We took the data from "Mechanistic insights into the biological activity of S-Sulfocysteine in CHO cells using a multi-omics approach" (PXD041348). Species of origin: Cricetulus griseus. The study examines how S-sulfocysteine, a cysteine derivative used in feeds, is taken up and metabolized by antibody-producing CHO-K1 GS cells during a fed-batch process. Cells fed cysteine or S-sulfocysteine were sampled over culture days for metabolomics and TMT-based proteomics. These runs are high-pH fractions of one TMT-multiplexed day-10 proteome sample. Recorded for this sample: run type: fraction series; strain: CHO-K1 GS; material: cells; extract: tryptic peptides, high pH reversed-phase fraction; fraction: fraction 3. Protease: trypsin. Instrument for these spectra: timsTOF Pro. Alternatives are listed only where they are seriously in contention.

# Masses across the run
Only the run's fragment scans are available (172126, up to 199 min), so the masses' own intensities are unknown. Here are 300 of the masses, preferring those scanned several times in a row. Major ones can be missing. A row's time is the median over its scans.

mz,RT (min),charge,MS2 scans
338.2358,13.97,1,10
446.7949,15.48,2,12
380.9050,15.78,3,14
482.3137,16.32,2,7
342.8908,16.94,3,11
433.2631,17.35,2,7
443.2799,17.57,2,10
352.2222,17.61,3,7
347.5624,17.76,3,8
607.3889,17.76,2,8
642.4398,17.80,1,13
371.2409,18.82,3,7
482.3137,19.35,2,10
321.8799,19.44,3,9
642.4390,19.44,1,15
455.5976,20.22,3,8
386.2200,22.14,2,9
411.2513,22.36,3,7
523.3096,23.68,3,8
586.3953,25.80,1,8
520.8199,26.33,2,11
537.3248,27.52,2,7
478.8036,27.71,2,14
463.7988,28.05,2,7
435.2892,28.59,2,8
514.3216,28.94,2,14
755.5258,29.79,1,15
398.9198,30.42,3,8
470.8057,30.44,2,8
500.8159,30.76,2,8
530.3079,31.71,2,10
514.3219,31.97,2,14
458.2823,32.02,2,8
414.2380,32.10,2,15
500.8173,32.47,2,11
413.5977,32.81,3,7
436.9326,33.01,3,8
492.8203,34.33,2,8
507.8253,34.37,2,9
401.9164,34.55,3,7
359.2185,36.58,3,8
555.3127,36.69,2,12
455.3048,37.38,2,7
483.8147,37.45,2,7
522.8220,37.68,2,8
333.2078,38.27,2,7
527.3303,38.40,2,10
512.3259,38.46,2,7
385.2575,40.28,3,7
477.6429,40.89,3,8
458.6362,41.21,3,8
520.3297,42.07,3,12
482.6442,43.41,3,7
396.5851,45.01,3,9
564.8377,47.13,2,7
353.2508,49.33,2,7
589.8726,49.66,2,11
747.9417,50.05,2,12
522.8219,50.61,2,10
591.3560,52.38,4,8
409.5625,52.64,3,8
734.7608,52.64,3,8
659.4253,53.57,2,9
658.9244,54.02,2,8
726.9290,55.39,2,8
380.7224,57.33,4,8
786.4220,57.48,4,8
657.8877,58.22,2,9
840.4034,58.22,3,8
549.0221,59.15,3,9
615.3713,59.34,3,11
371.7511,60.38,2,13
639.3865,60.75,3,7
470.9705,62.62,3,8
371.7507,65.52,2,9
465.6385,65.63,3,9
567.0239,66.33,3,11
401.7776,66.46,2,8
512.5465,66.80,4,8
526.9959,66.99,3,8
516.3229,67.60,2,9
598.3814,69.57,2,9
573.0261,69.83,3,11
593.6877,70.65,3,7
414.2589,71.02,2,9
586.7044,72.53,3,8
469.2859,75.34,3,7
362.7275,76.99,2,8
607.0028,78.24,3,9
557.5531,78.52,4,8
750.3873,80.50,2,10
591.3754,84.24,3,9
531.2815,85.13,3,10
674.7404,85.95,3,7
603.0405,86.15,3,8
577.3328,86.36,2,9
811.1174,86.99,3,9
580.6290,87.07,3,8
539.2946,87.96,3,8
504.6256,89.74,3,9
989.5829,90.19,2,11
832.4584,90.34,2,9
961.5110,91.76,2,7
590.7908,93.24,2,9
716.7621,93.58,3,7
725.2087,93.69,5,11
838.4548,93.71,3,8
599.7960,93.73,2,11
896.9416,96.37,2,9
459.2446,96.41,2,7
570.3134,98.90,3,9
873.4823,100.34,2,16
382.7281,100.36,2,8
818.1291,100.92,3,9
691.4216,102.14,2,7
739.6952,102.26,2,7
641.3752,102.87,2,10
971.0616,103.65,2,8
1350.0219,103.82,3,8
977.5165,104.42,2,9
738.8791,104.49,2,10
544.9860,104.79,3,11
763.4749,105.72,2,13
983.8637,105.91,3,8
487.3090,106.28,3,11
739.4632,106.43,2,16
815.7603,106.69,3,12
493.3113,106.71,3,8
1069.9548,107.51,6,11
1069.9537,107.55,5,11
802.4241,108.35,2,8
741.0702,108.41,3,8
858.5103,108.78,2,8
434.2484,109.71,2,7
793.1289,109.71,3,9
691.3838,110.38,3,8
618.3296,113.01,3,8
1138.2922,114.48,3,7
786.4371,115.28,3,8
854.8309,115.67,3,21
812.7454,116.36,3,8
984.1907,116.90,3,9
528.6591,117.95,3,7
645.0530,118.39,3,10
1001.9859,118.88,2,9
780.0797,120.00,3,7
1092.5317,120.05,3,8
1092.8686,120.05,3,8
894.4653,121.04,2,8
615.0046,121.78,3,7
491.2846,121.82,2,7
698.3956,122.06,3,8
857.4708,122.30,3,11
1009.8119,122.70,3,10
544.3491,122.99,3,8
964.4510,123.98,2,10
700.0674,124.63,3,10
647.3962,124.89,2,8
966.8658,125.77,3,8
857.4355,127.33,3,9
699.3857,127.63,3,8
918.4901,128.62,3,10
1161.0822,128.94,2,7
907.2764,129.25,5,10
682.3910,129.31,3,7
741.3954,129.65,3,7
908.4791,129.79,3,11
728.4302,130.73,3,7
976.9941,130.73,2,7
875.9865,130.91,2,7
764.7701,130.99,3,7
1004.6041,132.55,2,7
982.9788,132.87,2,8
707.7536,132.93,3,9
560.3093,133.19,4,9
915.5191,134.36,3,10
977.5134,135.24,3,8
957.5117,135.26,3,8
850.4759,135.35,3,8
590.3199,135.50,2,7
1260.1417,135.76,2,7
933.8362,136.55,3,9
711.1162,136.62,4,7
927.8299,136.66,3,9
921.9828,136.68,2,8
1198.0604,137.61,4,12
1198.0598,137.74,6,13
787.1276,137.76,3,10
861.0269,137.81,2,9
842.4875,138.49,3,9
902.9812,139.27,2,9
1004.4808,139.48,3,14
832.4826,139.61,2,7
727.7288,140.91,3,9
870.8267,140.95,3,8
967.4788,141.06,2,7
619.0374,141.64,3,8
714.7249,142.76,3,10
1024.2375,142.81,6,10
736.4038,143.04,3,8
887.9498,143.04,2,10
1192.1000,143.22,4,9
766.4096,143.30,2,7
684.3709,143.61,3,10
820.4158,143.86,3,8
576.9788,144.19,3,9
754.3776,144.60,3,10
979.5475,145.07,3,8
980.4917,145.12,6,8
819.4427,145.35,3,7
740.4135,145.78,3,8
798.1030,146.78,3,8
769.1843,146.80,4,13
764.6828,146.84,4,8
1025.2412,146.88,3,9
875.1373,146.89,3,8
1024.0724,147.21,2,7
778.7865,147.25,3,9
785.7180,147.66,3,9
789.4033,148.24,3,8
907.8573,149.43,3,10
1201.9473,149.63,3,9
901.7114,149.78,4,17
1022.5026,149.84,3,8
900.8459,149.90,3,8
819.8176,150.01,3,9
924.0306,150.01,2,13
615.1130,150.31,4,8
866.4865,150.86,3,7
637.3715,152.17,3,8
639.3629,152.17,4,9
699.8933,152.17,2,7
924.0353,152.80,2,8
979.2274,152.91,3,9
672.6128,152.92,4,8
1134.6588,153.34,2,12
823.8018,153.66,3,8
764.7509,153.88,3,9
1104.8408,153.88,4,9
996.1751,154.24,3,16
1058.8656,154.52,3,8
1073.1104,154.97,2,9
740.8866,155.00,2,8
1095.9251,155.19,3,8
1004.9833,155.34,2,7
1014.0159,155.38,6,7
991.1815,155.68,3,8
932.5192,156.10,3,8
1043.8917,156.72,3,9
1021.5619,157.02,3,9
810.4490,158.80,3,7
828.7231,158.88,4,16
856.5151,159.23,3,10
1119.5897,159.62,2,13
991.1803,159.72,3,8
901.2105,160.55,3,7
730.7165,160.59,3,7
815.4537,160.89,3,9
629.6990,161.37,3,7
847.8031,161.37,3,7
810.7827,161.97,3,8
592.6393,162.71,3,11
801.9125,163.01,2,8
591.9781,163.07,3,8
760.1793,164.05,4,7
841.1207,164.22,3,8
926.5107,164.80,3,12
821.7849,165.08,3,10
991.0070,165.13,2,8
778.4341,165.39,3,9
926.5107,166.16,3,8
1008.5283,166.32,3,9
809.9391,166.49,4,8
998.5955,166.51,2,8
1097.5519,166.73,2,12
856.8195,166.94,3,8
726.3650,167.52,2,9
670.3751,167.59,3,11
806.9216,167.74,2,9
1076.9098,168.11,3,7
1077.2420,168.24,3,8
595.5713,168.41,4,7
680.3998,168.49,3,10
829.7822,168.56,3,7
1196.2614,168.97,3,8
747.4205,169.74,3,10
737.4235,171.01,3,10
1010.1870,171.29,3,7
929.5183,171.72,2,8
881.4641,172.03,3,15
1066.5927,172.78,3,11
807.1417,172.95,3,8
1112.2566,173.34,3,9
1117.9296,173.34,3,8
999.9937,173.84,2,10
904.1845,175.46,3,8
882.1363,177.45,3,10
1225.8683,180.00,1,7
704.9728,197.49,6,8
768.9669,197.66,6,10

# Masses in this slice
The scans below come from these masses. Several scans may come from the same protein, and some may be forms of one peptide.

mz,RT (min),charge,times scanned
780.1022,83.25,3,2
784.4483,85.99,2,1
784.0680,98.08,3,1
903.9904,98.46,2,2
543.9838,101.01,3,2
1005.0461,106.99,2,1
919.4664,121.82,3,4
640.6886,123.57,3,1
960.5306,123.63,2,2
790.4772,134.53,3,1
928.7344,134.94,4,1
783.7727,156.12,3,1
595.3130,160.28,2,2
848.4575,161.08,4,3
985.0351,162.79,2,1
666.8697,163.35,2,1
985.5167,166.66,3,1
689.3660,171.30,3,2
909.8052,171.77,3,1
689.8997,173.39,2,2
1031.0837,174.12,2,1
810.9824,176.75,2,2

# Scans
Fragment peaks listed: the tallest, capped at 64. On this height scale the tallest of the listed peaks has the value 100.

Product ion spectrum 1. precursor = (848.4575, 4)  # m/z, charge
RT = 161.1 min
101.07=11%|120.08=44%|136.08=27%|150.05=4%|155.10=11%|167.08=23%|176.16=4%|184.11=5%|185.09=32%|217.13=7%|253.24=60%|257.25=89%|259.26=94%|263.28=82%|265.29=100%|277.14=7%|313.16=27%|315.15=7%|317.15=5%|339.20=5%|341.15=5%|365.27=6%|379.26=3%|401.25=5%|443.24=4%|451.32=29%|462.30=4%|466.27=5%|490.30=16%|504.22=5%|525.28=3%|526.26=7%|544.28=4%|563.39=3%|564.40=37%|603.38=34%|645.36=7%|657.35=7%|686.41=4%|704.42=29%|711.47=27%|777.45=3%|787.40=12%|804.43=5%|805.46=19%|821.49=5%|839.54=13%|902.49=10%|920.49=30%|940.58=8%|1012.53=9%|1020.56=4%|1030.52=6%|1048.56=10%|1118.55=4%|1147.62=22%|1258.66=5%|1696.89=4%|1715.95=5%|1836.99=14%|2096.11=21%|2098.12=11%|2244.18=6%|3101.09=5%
Match: (tmtpro)-GQLTTDQVFPYPSVLNEEQTQFLK(tmtpro) [99%]
Interpreted peaks:
451.32: y1 +K(tmtpro)
564.40: y2 +L
711.47: y3 +F
839.54: y4 +Q
940.58: y5 +T
1836.99: y13
2244.18: y16 +FPY
490.30: b2 +(tmtpro)-GQ
603.38: b3 +L
704.42: b4 +T
805.46: b5 +T
920.49: b6 +D
1048.56: b7 +Q
1147.62: b8 +V
686.41: b4-H2O
902.49: b6-H2O
462.30: a2
1020.56: a7
544.28: int PYPSV
101.07: imm(Q)
120.08: imm(F)
136.08: imm(Y)

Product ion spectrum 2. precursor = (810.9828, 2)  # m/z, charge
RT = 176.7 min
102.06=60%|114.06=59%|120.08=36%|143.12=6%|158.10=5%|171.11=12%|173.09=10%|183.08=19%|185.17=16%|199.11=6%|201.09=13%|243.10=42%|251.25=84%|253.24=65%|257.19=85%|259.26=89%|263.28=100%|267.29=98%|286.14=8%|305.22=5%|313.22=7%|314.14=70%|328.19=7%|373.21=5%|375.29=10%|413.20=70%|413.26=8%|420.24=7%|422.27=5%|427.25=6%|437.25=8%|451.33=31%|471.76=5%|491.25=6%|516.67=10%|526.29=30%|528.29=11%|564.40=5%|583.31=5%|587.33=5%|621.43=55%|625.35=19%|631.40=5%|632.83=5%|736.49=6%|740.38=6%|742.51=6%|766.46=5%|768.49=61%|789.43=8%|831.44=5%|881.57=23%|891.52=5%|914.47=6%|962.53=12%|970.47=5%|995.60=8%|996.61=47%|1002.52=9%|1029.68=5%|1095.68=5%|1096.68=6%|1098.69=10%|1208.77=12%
Match: (ac)-AEAVLVDLFGLK(tmtpro) [99%]
Interpreted peaks:
451.33: y1 +K(tmtpro)
564.40: y2 +L
621.43: y3 +G
768.49: y4 +F
881.57: y5 +L
996.61: y6 +D
1095.68: y7 +V
1208.77: y8 +L
114.06: b1 +(ac)-A
243.10: b2 +E
314.14: b3 +A
413.20: b4 +V
526.29: b5 +L
625.35: b6 +V
740.38: b7 +D
286.14: a3
328.19: int LVD
102.06: imm(E)
120.08: imm(F)
1096.68: y7 isotope

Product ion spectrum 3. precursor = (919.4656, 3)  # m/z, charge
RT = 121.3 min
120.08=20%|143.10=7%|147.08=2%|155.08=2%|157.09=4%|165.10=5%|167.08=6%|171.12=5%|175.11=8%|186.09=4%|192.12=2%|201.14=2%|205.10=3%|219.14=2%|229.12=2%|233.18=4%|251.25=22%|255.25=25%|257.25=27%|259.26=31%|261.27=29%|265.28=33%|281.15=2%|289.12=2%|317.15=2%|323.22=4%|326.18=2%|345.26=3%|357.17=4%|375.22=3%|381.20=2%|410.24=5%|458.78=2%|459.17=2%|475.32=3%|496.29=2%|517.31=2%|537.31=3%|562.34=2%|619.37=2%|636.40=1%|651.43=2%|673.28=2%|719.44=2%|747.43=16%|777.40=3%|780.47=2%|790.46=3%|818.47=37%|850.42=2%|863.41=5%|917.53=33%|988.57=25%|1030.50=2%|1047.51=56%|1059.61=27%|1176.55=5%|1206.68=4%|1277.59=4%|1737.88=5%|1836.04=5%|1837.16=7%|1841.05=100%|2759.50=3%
Match: (tmtpro)-VASGQAVAAFC(cam)LTEPSSGSDAASIR [99%]
Interpreted peaks:
517.31: y5
863.41: y9
1047.51: y11 +PS
1176.55: y12 +E
1277.59: y13 +T
475.32: b2 +(tmtpro)-VA
619.37: b4 +SG
747.43: b5 +Q
818.47: b6 +A
917.53: b7 +V
988.57: b8 +A
1059.61: b9 +A
1206.68: b10 +F
719.44: a5
120.08: imm(F)

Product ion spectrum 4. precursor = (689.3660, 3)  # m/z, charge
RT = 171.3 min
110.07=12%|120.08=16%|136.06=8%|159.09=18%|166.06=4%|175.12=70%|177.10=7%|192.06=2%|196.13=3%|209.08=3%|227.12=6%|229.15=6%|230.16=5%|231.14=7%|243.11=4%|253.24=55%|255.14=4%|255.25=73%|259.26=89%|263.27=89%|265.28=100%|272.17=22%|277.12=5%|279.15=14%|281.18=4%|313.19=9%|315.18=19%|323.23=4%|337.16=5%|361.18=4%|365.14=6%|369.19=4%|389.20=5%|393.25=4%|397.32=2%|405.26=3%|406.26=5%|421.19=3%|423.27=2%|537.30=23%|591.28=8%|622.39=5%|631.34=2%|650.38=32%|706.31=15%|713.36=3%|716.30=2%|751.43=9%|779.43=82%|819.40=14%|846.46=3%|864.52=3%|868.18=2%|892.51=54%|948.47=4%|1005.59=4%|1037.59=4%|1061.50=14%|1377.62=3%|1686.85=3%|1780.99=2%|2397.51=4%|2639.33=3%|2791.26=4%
Match: (tmtpro)-TMLELINQLDGFDPR [99%]
Interpreted peaks:
175.12: y1 +R
272.17: y2 +P
591.28: y5 +GFD
706.31: y6 +D
819.40: y7 +L
1061.50: y9 +NQ
406.26: b1 +(tmtpro)-T
537.30: b2 +M
650.38: b3 +L
779.43: b4 +E
892.51: b5 +L
1005.59: b6 +I
255.14: y2-NH3
369.19: y3-H2O
622.39: a3
751.43: a4
864.52: a5
120.08: imm(F)

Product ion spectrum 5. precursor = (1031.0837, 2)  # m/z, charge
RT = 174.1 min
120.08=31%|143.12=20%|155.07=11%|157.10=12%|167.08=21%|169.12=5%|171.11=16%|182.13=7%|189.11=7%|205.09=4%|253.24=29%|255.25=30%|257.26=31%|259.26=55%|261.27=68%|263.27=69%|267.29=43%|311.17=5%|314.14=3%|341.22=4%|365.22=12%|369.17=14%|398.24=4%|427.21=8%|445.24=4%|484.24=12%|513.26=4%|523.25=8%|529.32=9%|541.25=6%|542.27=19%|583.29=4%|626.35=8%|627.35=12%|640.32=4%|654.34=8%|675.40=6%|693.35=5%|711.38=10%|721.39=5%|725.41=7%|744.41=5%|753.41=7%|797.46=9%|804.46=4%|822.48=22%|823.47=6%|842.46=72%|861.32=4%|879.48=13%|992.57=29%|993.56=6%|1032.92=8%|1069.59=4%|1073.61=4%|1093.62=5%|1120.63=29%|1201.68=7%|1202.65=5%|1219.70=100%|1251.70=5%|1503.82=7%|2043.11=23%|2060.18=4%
Match: (tmtpro)-ELGAFGLQVPSELGGLGL [85%]; alternatively anything else [15%]
Interpreted peaks:
842.46: y9
1069.59: y11 +QV
675.40: b4
822.48: b5 +F
879.48: b6 +G
992.57: b7 +L
1120.63: b8 +Q
1219.70: b9 +V
171.11: y2-H2O
341.22: y4-H2O
804.46: b5-H2O
1201.68: b9-H2O
314.14: int PSE
398.24: int GLQV
484.24: int PSELG
120.08: imm(F)

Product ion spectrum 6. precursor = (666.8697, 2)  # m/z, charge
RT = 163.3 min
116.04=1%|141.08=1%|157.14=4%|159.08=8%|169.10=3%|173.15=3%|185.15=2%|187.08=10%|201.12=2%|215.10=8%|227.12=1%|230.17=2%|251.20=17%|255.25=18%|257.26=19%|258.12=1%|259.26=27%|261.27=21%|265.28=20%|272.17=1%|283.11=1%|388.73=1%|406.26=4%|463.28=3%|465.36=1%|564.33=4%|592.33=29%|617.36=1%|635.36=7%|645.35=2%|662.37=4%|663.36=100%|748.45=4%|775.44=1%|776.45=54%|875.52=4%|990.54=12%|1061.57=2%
Match: unknown

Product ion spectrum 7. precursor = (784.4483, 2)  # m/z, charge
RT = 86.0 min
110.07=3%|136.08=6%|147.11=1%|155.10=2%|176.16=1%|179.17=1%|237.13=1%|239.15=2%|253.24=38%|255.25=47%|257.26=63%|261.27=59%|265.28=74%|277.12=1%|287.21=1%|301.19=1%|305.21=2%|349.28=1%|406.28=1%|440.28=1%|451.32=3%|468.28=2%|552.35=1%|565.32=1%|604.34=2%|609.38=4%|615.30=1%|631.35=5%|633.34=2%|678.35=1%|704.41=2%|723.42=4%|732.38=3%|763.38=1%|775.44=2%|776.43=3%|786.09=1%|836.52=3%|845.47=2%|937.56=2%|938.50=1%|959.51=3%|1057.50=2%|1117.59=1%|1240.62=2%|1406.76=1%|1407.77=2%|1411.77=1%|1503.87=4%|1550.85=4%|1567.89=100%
Match: (tmtpro)-YYTLNGTK(tmtpro) [90%]
Interpreted peaks:
451.32: y1 +K(tmtpro)
609.38: y3 +GT
723.42: y4 +N
836.52: y5 +L
937.56: y6 +T
468.28: b1 +(tmtpro)-Y
631.35: b2 +Y
732.38: b3 +T
845.47: b4 +L
959.51: b5 +N
1117.59: b7 +GT
440.28: a1
775.44: precursor-H2O 2+
1567.89: precursor
136.08: imm(Y)
305.21: tag ion

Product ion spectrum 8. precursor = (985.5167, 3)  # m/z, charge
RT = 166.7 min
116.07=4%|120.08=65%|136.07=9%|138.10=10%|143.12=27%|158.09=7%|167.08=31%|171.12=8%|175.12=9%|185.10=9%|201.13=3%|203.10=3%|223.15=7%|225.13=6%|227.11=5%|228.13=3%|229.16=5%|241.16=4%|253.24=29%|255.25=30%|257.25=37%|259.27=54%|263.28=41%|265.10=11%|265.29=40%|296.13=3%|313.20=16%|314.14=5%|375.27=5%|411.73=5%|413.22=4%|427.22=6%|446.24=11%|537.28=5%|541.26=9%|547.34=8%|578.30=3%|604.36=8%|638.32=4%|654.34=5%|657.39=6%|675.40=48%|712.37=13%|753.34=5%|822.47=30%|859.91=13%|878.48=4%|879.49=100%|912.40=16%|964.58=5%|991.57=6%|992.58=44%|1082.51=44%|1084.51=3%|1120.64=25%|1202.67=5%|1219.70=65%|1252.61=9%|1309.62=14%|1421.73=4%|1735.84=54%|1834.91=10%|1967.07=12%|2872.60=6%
Against scan 5, this peptide measures about 893.38 Da heavier. The peaks in common include scan 5's b4, b5, b6, b7, b8 and b9. Moved by the same mass: scan 5's y9 to 1735.84 (y16 here).
Match: (tmtpro)-ELGAFGLQVPSELGGLGLC(cam)NTQYAR [99%]
Interpreted peaks:
175.12: y1 +R
537.28: y4 +QYA
638.32: y5 +T
912.40: y7 +C(cam)N
1082.51: y9 +GL
1252.61: y11 +GL
1309.62: y12 +G
1735.84: y16
1834.91: y17 +V
547.34: b2 +(tmtpro)-EL
604.36: b3 +G
675.40: b4 +A
822.47: b5 +F
879.49: b6 +G
992.58: b7 +L
1120.64: b8 +Q
1219.70: b9 +V
158.09: y1-NH3
859.91: y16-NH3 2+
657.39: b4-H2O
1202.67: b9-NH3
964.58: a7
228.13: int QV
427.22: int PSEL
446.24: int FGLQ
541.26: int PSELGG
120.08: imm(F)

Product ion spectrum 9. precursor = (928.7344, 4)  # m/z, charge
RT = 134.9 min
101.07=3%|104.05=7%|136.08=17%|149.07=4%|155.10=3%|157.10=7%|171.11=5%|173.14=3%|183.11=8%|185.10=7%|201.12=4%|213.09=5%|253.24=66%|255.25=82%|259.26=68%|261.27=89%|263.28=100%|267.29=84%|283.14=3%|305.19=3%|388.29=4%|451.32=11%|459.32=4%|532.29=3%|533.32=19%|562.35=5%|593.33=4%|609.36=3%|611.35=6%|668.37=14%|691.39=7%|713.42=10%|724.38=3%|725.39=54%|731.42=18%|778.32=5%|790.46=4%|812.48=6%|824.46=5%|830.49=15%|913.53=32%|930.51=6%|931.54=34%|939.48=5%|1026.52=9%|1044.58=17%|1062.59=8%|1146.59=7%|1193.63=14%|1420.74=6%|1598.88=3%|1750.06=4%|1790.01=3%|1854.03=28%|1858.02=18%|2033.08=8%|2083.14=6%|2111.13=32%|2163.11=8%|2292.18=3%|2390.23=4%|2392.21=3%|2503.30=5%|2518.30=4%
Match: (tmtpro)-IDPTVTMMQVEEK(tmtpro)PDVTYSDVGGC(cam)K(tmtpro) [99%]
Interpreted peaks:
451.32: y1 +K(tmtpro)
611.35: y2 +C(cam)
668.37: y3 +G
725.39: y4 +G
824.46: y5 +V
939.48: y6 +D
1026.52: y7 +S
2163.11: y14
2292.18: y15 +E
1146.59: y15 2+
533.32: b2 +(tmtpro)-ID
731.42: b4 +PT
830.49: b5 +V
931.54: b6 +T
1062.59: b7 +M
1193.63: b8 +M
1420.74: b10 +QV
2111.13: b13 +EEK(tmtpro)
713.42: b4-H2O
812.48: b5-H2O
913.53: b6-H2O
1044.58: b7-H2O
2083.14: a13
691.39: int EEK(tmtpro)
790.46: int VEEK(tmtpro)
101.07: imm(Q)
104.05: imm(M)
136.08: imm(Y)

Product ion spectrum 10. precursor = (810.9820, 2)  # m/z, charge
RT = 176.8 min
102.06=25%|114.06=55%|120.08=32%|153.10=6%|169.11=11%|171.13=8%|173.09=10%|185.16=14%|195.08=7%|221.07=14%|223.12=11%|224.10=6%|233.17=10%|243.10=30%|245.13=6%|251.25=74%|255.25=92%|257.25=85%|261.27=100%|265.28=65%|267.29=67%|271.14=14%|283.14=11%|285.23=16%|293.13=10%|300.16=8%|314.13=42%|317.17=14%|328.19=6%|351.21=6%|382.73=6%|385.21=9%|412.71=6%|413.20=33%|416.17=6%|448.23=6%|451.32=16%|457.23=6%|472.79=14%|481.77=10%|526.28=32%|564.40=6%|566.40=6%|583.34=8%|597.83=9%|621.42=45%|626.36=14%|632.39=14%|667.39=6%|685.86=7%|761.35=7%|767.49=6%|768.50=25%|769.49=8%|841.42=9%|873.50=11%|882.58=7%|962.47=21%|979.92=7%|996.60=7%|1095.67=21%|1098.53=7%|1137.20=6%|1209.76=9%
The same precursor as scan 2 and at about the same time. Shared peaks include scan 2's b4, b5, y1, y2, y3, y4, y6 and y7.
Match: (ac)-AEAVLVDLFGLK(tmtpro) [99%]
Interpreted peaks:
451.32: y1 +K(tmtpro)
564.40: y2 +L
621.42: y3 +G
768.50: y4 +F
996.60: y6 +DL
1095.67: y7 +V
114.06: b1 +(ac)-A
243.10: b2 +E
314.13: b3 +A
413.20: b4 +V
526.28: b5 +L
385.21: a4
102.06: imm(E)
120.08: imm(F)

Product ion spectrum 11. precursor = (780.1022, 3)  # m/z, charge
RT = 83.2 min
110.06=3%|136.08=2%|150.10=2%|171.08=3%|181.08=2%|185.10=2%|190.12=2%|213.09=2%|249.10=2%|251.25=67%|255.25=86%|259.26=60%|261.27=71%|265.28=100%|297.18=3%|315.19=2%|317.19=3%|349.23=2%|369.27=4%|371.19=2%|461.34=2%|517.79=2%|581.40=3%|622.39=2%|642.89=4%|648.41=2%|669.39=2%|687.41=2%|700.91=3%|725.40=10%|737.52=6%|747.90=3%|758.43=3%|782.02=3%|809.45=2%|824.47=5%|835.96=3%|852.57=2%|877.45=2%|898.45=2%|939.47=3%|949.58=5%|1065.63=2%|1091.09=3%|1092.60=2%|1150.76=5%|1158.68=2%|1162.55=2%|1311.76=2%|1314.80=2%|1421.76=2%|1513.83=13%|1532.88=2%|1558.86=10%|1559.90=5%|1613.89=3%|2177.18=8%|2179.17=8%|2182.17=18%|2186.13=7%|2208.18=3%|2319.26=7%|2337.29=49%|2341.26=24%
Match: (tmtpro)-K(tmtpro)PDVTYSDVGGC(cam)K(tmtpro) [50%]; alternatively anything else [50%]
Interpreted peaks:
725.40: y4
824.47: y5 +V
939.47: y6 +D
737.52: b1 +(tmtpro)-K(tmtpro)
369.27: b1 2+
949.58: b3 +PD
1613.89: b9
835.96: b10 2+ +G
136.08: imm(Y)

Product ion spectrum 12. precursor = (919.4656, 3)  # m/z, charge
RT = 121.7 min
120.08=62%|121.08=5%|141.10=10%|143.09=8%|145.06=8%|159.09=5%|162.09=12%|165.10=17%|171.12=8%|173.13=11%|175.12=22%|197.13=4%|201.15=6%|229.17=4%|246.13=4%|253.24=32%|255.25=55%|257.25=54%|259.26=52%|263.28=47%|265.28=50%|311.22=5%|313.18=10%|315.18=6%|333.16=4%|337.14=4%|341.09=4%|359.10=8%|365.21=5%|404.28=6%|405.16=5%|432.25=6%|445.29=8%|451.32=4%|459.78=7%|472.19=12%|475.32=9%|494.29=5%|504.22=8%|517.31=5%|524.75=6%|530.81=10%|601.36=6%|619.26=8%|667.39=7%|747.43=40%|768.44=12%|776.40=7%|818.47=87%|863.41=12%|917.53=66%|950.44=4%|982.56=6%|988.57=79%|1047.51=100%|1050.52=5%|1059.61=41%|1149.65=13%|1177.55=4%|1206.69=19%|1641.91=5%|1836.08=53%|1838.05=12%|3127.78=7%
Same precursor as scan 3 and at about the same time. The peaks in common include scan 3's b6, b7, b8, b9, b10, y5, y9 and y11.
Match: (tmtpro)-VASGQAVAAFC(cam)LTEPSSGSDAASIR [99%]
Interpreted peaks:
517.31: y5
776.40: y8 +GSD
863.41: y9 +S
950.44: y10 +S
1047.51: y11 +P
404.28: b1 +(tmtpro)-V
475.32: b2 +A
747.43: b5 +SGQ
818.47: b6 +A
917.53: b7 +V
988.57: b8 +A
1059.61: b9 +A
1206.69: b10 +F
601.36: b4-H2O
145.06: int SG
120.08: imm(F)

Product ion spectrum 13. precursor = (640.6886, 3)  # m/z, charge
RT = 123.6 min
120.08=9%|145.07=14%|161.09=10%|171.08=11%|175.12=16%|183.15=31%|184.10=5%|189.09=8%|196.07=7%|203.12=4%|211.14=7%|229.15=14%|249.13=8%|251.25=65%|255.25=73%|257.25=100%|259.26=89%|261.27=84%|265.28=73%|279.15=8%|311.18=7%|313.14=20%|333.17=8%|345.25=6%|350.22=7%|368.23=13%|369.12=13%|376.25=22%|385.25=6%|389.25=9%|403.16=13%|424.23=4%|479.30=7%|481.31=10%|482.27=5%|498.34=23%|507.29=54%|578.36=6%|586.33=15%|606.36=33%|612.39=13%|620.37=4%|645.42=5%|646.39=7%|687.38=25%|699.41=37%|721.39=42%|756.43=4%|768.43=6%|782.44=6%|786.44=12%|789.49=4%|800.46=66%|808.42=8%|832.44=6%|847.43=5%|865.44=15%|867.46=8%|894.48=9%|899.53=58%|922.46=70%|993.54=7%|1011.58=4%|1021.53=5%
Match: (tmtpro)-AMVDSGGVVTSNPLRI [99%]
Interpreted peaks:
498.34: y4
612.39: y5 +N
699.41: y6 +S
800.46: y7 +T
899.53: y8 +V
376.25: b1 +(tmtpro)-A
507.29: b2 +M
606.36: b3 +V
721.39: b4 +D
808.42: b5 +S
865.44: b6 +G
922.46: b7 +G
1021.53: b8 +V
481.31: y4-NH3
782.44: y7-H2O
847.43: b6-H2O
479.30: a2
578.36: a3
993.54: a8

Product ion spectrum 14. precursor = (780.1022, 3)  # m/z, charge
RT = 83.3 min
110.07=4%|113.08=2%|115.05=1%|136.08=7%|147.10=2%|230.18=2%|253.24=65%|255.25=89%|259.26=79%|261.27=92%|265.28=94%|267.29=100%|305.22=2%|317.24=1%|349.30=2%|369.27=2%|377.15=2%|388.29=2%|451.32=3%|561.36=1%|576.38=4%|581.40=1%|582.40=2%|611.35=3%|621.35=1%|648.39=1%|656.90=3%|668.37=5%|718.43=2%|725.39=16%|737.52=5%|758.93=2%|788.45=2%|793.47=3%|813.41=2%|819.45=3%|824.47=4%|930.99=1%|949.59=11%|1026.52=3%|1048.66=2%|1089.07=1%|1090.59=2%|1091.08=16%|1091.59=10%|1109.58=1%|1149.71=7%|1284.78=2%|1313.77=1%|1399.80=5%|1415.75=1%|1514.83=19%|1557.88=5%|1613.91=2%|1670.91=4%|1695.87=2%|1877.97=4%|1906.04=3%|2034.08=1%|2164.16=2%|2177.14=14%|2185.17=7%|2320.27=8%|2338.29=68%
Against scan 9, the neutral mass is about 1373.62 Da lighter. Recurring here: scan 9's y1, y2, y3, y4, y5 and y7. Shifted by that mass: that scan's b13 to 737.52 (b1 here).
Match: (tmtpro)-K(tmtpro)PDVTYSDVGGC(cam)K(tmtpro) [90%]
Interpreted peaks:
451.32: y1 +K(tmtpro)
611.35: y2 +C(cam)
668.37: y3 +G
725.39: y4 +G
824.47: y5 +V
1026.52: y7 +SD
737.52: b1 +(tmtpro)-K(tmtpro)
369.27: b1 2+
949.59: b3 +PD
1048.66: b4 +V
1149.71: b5 +T
1399.80: b7 +YS
1514.83: b8 +D
1613.91: b9 +V
1670.91: b10 +G
2338.29: precursor
136.08: imm(Y)

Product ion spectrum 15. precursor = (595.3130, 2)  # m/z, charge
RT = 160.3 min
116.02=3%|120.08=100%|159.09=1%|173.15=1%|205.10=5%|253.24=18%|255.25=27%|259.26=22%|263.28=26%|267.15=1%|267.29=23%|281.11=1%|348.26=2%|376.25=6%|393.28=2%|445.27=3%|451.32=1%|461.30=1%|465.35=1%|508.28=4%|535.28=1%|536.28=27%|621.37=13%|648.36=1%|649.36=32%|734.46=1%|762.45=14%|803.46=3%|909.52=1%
Match: (tmtpro)-AC(cam)LIFFD [95%]
Interpreted peaks:
281.11: y2 +FD
376.25: b1 +(tmtpro)-A
536.28: b2 +C(cam)
649.36: b3 +L
762.45: b4 +I
909.52: b5 +F
348.26: a1
508.28: a2
621.37: a3
734.46: a4
120.08: imm(F)

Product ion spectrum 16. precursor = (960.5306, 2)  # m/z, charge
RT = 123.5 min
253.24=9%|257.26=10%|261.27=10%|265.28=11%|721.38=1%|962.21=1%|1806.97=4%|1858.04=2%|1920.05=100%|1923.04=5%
Match: (tmtpro)-AMVDSGGVVTSNPLRI [60%]; alternatively anything else [40%]
Interpreted peaks:
721.38: b4
1920.05: precursor

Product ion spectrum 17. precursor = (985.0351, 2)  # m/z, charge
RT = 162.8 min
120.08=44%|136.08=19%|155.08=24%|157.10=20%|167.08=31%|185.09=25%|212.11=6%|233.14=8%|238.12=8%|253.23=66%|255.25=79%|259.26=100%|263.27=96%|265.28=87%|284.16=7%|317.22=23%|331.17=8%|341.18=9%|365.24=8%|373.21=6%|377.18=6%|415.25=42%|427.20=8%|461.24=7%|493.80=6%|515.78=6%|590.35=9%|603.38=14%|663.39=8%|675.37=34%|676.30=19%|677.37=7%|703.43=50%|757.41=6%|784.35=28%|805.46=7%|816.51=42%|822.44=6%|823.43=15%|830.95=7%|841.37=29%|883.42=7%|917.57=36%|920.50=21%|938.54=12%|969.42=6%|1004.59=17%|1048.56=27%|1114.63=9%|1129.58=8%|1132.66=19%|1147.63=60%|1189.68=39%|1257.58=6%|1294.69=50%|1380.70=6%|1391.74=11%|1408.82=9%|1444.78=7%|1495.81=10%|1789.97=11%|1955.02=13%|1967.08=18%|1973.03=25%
Against scan 1, this peptide measures about 1421.75 Da lighter. Shared peaks include that scan's b3, b6, b7 and b8. Moved by the same mass: that scan's y13 to 415.25 (y4 here), y16 to 822.44 (y7 here).
Match: (tmtpro)-GQLTTDQVFPYPSVL [99%]
Interpreted peaks:
415.25: y4
675.37: y6 +PY
822.44: y7 +F
603.38: b3 +(tmtpro)-GQL
920.50: b6 +TTD
1048.56: b7 +Q
1147.63: b8 +V
1294.69: b9 +F
1391.74: b10 +P
120.08: imm(F)
136.08: imm(Y)

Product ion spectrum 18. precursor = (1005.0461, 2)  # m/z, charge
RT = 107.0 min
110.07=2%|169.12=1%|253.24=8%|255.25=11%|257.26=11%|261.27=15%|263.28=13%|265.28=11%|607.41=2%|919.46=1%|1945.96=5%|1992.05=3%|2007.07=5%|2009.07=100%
Match: (tmtpro)-ASNTAEVYFDGVK(tmtpro) [60%]; alternatively anything else [40%]
Interpreted peaks:
607.41: y3 +GVK(tmtpro)
2009.07: precursor

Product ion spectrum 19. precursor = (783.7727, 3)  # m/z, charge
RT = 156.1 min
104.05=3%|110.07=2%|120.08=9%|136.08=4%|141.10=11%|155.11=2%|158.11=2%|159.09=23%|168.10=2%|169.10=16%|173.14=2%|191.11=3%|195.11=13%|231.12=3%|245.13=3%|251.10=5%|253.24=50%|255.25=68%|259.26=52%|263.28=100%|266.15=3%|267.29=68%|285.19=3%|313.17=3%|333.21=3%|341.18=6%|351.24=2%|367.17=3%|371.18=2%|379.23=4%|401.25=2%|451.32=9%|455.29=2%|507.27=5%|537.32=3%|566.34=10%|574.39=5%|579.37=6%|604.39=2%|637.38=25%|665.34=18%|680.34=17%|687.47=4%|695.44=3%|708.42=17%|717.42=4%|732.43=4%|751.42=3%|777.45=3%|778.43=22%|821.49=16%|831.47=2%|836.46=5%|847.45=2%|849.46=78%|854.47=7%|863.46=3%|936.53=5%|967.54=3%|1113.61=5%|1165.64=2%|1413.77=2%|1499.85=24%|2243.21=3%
Match: (tmtpro)-SDTGLAPPALWDLAADK(tmtpro) [99%]
Interpreted peaks:
451.32: y1 +K(tmtpro)
566.34: y2 +D
637.38: y3 +A
708.42: y4 +A
821.49: y5 +L
936.53: y6 +D
507.27: b2 +(tmtpro)-SD
665.34: b4 +TG
778.43: b5 +L
849.46: b6 +A
1413.77: b11
777.45: y12-H2O 2+
379.23: int LAPP
680.34: int PPALWD
159.09: imm(W)

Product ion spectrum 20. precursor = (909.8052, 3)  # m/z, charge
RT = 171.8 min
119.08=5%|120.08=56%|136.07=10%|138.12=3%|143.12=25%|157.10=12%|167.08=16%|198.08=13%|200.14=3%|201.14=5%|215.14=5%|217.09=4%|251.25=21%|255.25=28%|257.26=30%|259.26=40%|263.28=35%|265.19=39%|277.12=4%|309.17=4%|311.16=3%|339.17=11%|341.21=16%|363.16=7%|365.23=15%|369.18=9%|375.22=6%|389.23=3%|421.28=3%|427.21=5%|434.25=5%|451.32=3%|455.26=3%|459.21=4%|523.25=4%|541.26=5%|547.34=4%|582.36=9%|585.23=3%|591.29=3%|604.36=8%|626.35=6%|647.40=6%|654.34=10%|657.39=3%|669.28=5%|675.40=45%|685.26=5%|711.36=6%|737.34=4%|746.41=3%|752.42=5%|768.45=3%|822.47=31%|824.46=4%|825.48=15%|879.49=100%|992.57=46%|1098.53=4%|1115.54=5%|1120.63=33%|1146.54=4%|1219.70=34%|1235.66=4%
Relative to scan 8, this peptide measures about 227.13 Da lighter. The peaks in common include that scan's b2, b3, b4, b5, b6, b7, b8 and b9. Shifted by that mass: scan 8's y7 to 685.26 (y5 here).
Match: (tmtpro)-ELGAFGLQVPSELGGLGLC(cam)NTQY [90%]
Interpreted peaks:
685.26: y5
434.25: b1 +(tmtpro)-E
547.34: b2 +L
604.36: b3 +G
675.40: b4 +A
822.47: b5 +F
879.49: b6 +G
992.57: b7 +L
1120.63: b8 +Q
1219.70: b9 +V
657.39: b4-H2O
647.40: a4
541.26: int PSELGG
120.08: imm(F)
136.07: imm(Y)

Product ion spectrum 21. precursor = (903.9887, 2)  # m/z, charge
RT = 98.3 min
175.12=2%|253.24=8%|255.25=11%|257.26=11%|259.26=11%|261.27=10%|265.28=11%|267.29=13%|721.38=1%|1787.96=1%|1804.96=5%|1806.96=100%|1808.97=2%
Match: (tmtpro)-AMVDSGGVVTSNPLR [60%]; alternatively anything else [40%]
Interpreted peaks:
175.12: y1 +R
721.38: b4
1806.96: precursor

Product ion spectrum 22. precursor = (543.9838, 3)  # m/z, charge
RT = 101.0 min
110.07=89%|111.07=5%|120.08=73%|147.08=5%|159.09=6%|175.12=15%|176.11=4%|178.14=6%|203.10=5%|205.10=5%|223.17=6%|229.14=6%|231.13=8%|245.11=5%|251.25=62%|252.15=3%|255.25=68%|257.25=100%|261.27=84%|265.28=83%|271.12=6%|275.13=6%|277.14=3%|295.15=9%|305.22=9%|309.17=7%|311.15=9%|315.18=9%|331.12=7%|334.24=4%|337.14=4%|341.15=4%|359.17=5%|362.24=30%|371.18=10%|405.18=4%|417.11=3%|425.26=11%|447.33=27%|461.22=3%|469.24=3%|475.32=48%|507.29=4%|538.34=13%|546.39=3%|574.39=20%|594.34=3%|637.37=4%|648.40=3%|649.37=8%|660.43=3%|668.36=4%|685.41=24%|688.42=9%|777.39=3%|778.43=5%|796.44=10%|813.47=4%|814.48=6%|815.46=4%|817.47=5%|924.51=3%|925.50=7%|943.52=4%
Match: (tmtpro)-GIVNEQFLLHR [99%]
Interpreted peaks:
175.12: y1 +R
425.26: y3 +LH
538.34: y4 +L
685.41: y5 +F
813.47: y6 +Q
362.24: b1 +(tmtpro)-G
475.32: b2 +I
574.39: b3 +V
688.42: b4 +N
817.47: b5 +E
295.15: y2-NH3
796.44: y6-NH3
924.51: y7-H2O
925.50: y7-NH3
334.24: a1
447.33: a2
546.39: a3
660.43: a4
405.18: int EQF
110.07: imm(H)
120.08: imm(F)

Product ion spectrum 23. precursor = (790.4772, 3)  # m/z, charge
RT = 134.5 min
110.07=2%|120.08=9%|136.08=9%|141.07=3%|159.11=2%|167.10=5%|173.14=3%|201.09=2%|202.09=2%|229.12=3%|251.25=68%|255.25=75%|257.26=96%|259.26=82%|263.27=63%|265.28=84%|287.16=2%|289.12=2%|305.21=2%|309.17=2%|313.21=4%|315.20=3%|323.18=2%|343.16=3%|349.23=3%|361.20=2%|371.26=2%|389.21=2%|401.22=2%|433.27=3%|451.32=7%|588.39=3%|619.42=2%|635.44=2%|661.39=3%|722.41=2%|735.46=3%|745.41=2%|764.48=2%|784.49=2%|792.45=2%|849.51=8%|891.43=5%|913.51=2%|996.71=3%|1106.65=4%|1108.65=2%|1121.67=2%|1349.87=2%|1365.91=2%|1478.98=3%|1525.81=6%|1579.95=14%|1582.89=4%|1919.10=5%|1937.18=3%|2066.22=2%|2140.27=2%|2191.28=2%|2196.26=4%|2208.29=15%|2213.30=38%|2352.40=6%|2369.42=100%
Match: (tmtpro)-QVEDDIQQLLK(tmtpro)K(tmtpro) [90%]
Interpreted peaks:
451.32: y1 +K(tmtpro)
996.71: y3 +LK(tmtpro)
619.42: y5 2+ +QL
1365.91: y6 +Q
1478.98: y7 +I
1937.18: y11
433.27: b1 +(tmtpro)-Q
661.39: b3 +VE
891.43: b5 +DD
1919.10: b11
2369.42: precursor

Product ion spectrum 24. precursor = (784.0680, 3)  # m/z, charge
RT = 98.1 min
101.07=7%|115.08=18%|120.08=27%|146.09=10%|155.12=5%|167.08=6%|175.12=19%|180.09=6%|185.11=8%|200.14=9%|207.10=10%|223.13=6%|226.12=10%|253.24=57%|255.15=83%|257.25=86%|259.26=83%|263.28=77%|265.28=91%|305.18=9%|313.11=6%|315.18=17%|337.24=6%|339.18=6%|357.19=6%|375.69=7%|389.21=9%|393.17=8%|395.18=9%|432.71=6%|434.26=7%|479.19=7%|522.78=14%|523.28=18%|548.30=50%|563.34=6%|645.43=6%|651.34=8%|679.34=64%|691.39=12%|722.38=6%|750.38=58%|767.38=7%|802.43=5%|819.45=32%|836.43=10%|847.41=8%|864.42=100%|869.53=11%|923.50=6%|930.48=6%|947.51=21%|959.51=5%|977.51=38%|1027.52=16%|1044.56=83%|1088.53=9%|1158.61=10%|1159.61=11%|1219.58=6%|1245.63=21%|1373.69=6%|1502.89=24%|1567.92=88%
Match: (tmtpro)-ENMANLQSNPQQQQLFR [99%]
Interpreted peaks:
175.12: y1 +R
563.34: y4 +QLF
691.39: y5 +Q
819.45: y6 +Q
947.51: y7 +Q
1044.56: y8 +P
522.78: y8 2+
1158.61: y9 +N
1245.63: y10 +S
1373.69: y11 +Q
836.43: y14 2+ +ANL
434.26: b1 +(tmtpro)-E
548.30: b2 +N
679.34: b3 +M
750.38: b4 +A
864.42: b5 +N
977.51: b6 +L
802.43: y6-NH3
930.48: y7-NH3
1027.52: y8-NH3
1088.53: b7-NH3
651.34: a3
722.38: a4
101.07: imm(Q)
120.08: imm(F)
523.28: y8 2+ isotope
1159.61: y9 isotope

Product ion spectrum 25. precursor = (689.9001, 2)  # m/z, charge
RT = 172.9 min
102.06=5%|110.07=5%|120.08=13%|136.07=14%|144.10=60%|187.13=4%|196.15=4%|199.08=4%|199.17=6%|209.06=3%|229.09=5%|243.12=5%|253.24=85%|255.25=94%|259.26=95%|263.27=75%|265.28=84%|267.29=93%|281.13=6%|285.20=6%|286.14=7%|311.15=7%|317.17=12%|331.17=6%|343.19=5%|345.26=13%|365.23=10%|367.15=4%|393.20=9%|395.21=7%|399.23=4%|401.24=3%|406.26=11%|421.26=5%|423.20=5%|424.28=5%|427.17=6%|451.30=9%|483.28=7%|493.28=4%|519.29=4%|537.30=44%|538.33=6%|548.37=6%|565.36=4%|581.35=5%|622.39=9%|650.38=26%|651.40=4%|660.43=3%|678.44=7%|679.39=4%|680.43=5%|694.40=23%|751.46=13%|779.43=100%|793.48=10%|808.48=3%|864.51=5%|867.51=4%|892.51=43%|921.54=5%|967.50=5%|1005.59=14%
Compared with scan 4, the neutral mass is about 687.29 Da lighter. Recurring here: that scan's b1, b2, b3, b4, b5 and b6.
Match: (tmtpro)-TMLELINQL [65%]; alternatively (tmtpro)-TMLELLNQL [30%]
I/L variants: identical fragment masses.
Interpreted peaks (best match):
406.26: b1 +(tmtpro)-T
537.30: b2 +M
650.38: b3 +L
779.43: b4 +E
892.51: b5 +L
1005.59: b6 +I
519.29: b2-H2O
622.39: a3
864.51: a5
102.06: imm(E)

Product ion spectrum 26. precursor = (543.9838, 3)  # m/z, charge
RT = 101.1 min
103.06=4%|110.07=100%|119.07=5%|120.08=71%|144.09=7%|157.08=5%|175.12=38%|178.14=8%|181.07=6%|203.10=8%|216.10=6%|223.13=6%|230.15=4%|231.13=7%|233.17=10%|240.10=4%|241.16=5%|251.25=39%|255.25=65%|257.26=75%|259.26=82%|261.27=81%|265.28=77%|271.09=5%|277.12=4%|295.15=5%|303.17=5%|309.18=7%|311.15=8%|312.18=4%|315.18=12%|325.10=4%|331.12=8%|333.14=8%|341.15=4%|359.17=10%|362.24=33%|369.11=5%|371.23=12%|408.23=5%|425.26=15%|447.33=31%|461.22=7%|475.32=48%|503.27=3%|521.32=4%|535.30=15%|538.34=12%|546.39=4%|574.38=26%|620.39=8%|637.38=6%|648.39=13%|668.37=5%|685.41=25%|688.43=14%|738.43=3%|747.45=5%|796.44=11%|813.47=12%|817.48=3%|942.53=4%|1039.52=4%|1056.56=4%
Same precursor as scan 22 and at about the same time. Recurring here: scan 22's b3, b4, b5, y1, y3, y4, y5 and y6.
Match: (tmtpro)-GIVNEQFLLHR [99%]
Interpreted peaks:
175.12: y1 +R
312.18: y2 +H
425.26: y3 +L
538.34: y4 +L
685.41: y5 +F
813.47: y6 +Q
942.53: y7 +E
1056.56: y8 +N
362.24: b1 +(tmtpro)-G
475.32: b2 +I
574.38: b3 +V
688.43: b4 +N
817.48: b5 +E
295.15: y2-NH3
408.23: y3-NH3
521.32: y4-NH3
796.44: y6-NH3
1039.52: y8-NH3
447.33: a2
546.39: a3
110.07: imm(H)
120.08: imm(F)

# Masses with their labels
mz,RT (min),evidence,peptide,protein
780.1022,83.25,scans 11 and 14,(tmtpro)-K(tmtpro)PDVTYSDVGGC(cam)K(tmtpro),Psmc2
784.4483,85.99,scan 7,(tmtpro)-YYTLNGTK(tmtpro),Acadvl
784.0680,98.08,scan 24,(tmtpro)-ENMANLQSNPQQQQLFR,Acadvl
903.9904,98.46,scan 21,(tmtpro)-AMVDSGGVVTSNPLR (uncertain),"Acadvl, if the peptide is right"
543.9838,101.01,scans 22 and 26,(tmtpro)-GIVNEQFLLHR,Acadvl
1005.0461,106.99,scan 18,(tmtpro)-ASNTAEVYFDGVK(tmtpro) (uncertain),"Acadvl, if the peptide is right"
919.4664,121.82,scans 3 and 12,(tmtpro)-VASGQAVAAFC(cam)LTEPSSGSDAASIR,Acadvl
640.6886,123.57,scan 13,(tmtpro)-AMVDSGGVVTSNPLRI,Acadvl
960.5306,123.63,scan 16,(tmtpro)-AMVDSGGVVTSNPLRI (uncertain),"Acadvl, if the peptide is right"
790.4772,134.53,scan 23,(tmtpro)-QVEDDIQQLLK(tmtpro)K(tmtpro),Psmc2
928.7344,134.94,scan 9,(tmtpro)-IDPTVTMMQVEEK(tmtpro)PDVTYSDVGGC(cam)K(tmtpro),Psmc2
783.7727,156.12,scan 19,(tmtpro)-SDTGLAPPALWDLAADK(tmtpro),Psmc2
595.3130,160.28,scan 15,(tmtpro)-AC(cam)LIFFD,Psmc2
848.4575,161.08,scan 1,(tmtpro)-GQLTTDQVFPYPSVLNEEQTQFLK(tmtpro),Acadvl
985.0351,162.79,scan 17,(tmtpro)-GQLTTDQVFPYPSVL,Acadvl
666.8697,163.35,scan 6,not assigned,-
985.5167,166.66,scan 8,(tmtpro)-ELGAFGLQVPSELGGLGLC(cam)NTQYAR,Acadvl
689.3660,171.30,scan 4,(tmtpro)-TMLELINQLDGFDPR,Psmc2
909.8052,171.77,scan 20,(tmtpro)-ELGAFGLQVPSELGGLGLC(cam)NTQY,Acadvl
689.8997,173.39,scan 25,(tmtpro)-TMLELINQL (I or L uncertain),Psmc2
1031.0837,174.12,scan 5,(tmtpro)-ELGAFGLQVPSELGGLGL,Acadvl
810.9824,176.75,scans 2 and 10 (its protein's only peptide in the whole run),(ac)-AEAVLVDLFGLK(tmtpro),Lacc1 (rests on one peptide)

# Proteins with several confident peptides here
- Scans 1, 3, 5, 7, 8, 12, 13, 17, 20, 22, 24 and 26: 10 peptides of Very long-chain specific acyl-CoA dehydrogenase, mitochondrial (Acadvl, G3GYA2). These scans cover residues 77-100, 135-159, 202-226, 237-244, 554-564, 613-629 and 637-652 of its 652 residues. Scans 16, 18 and 21 may belong here too.
- Scans 4, 9, 14, 15, 19, 23 and 25: 7 peptides of 26S proteasome regulatory subunit 7 (Psmc2, A0A8C2MQN7). These scans cover residues 47-58, 68-84, 157-181, 269-275 and 298-312 of its 433 residues. Scan 11 may belong here too.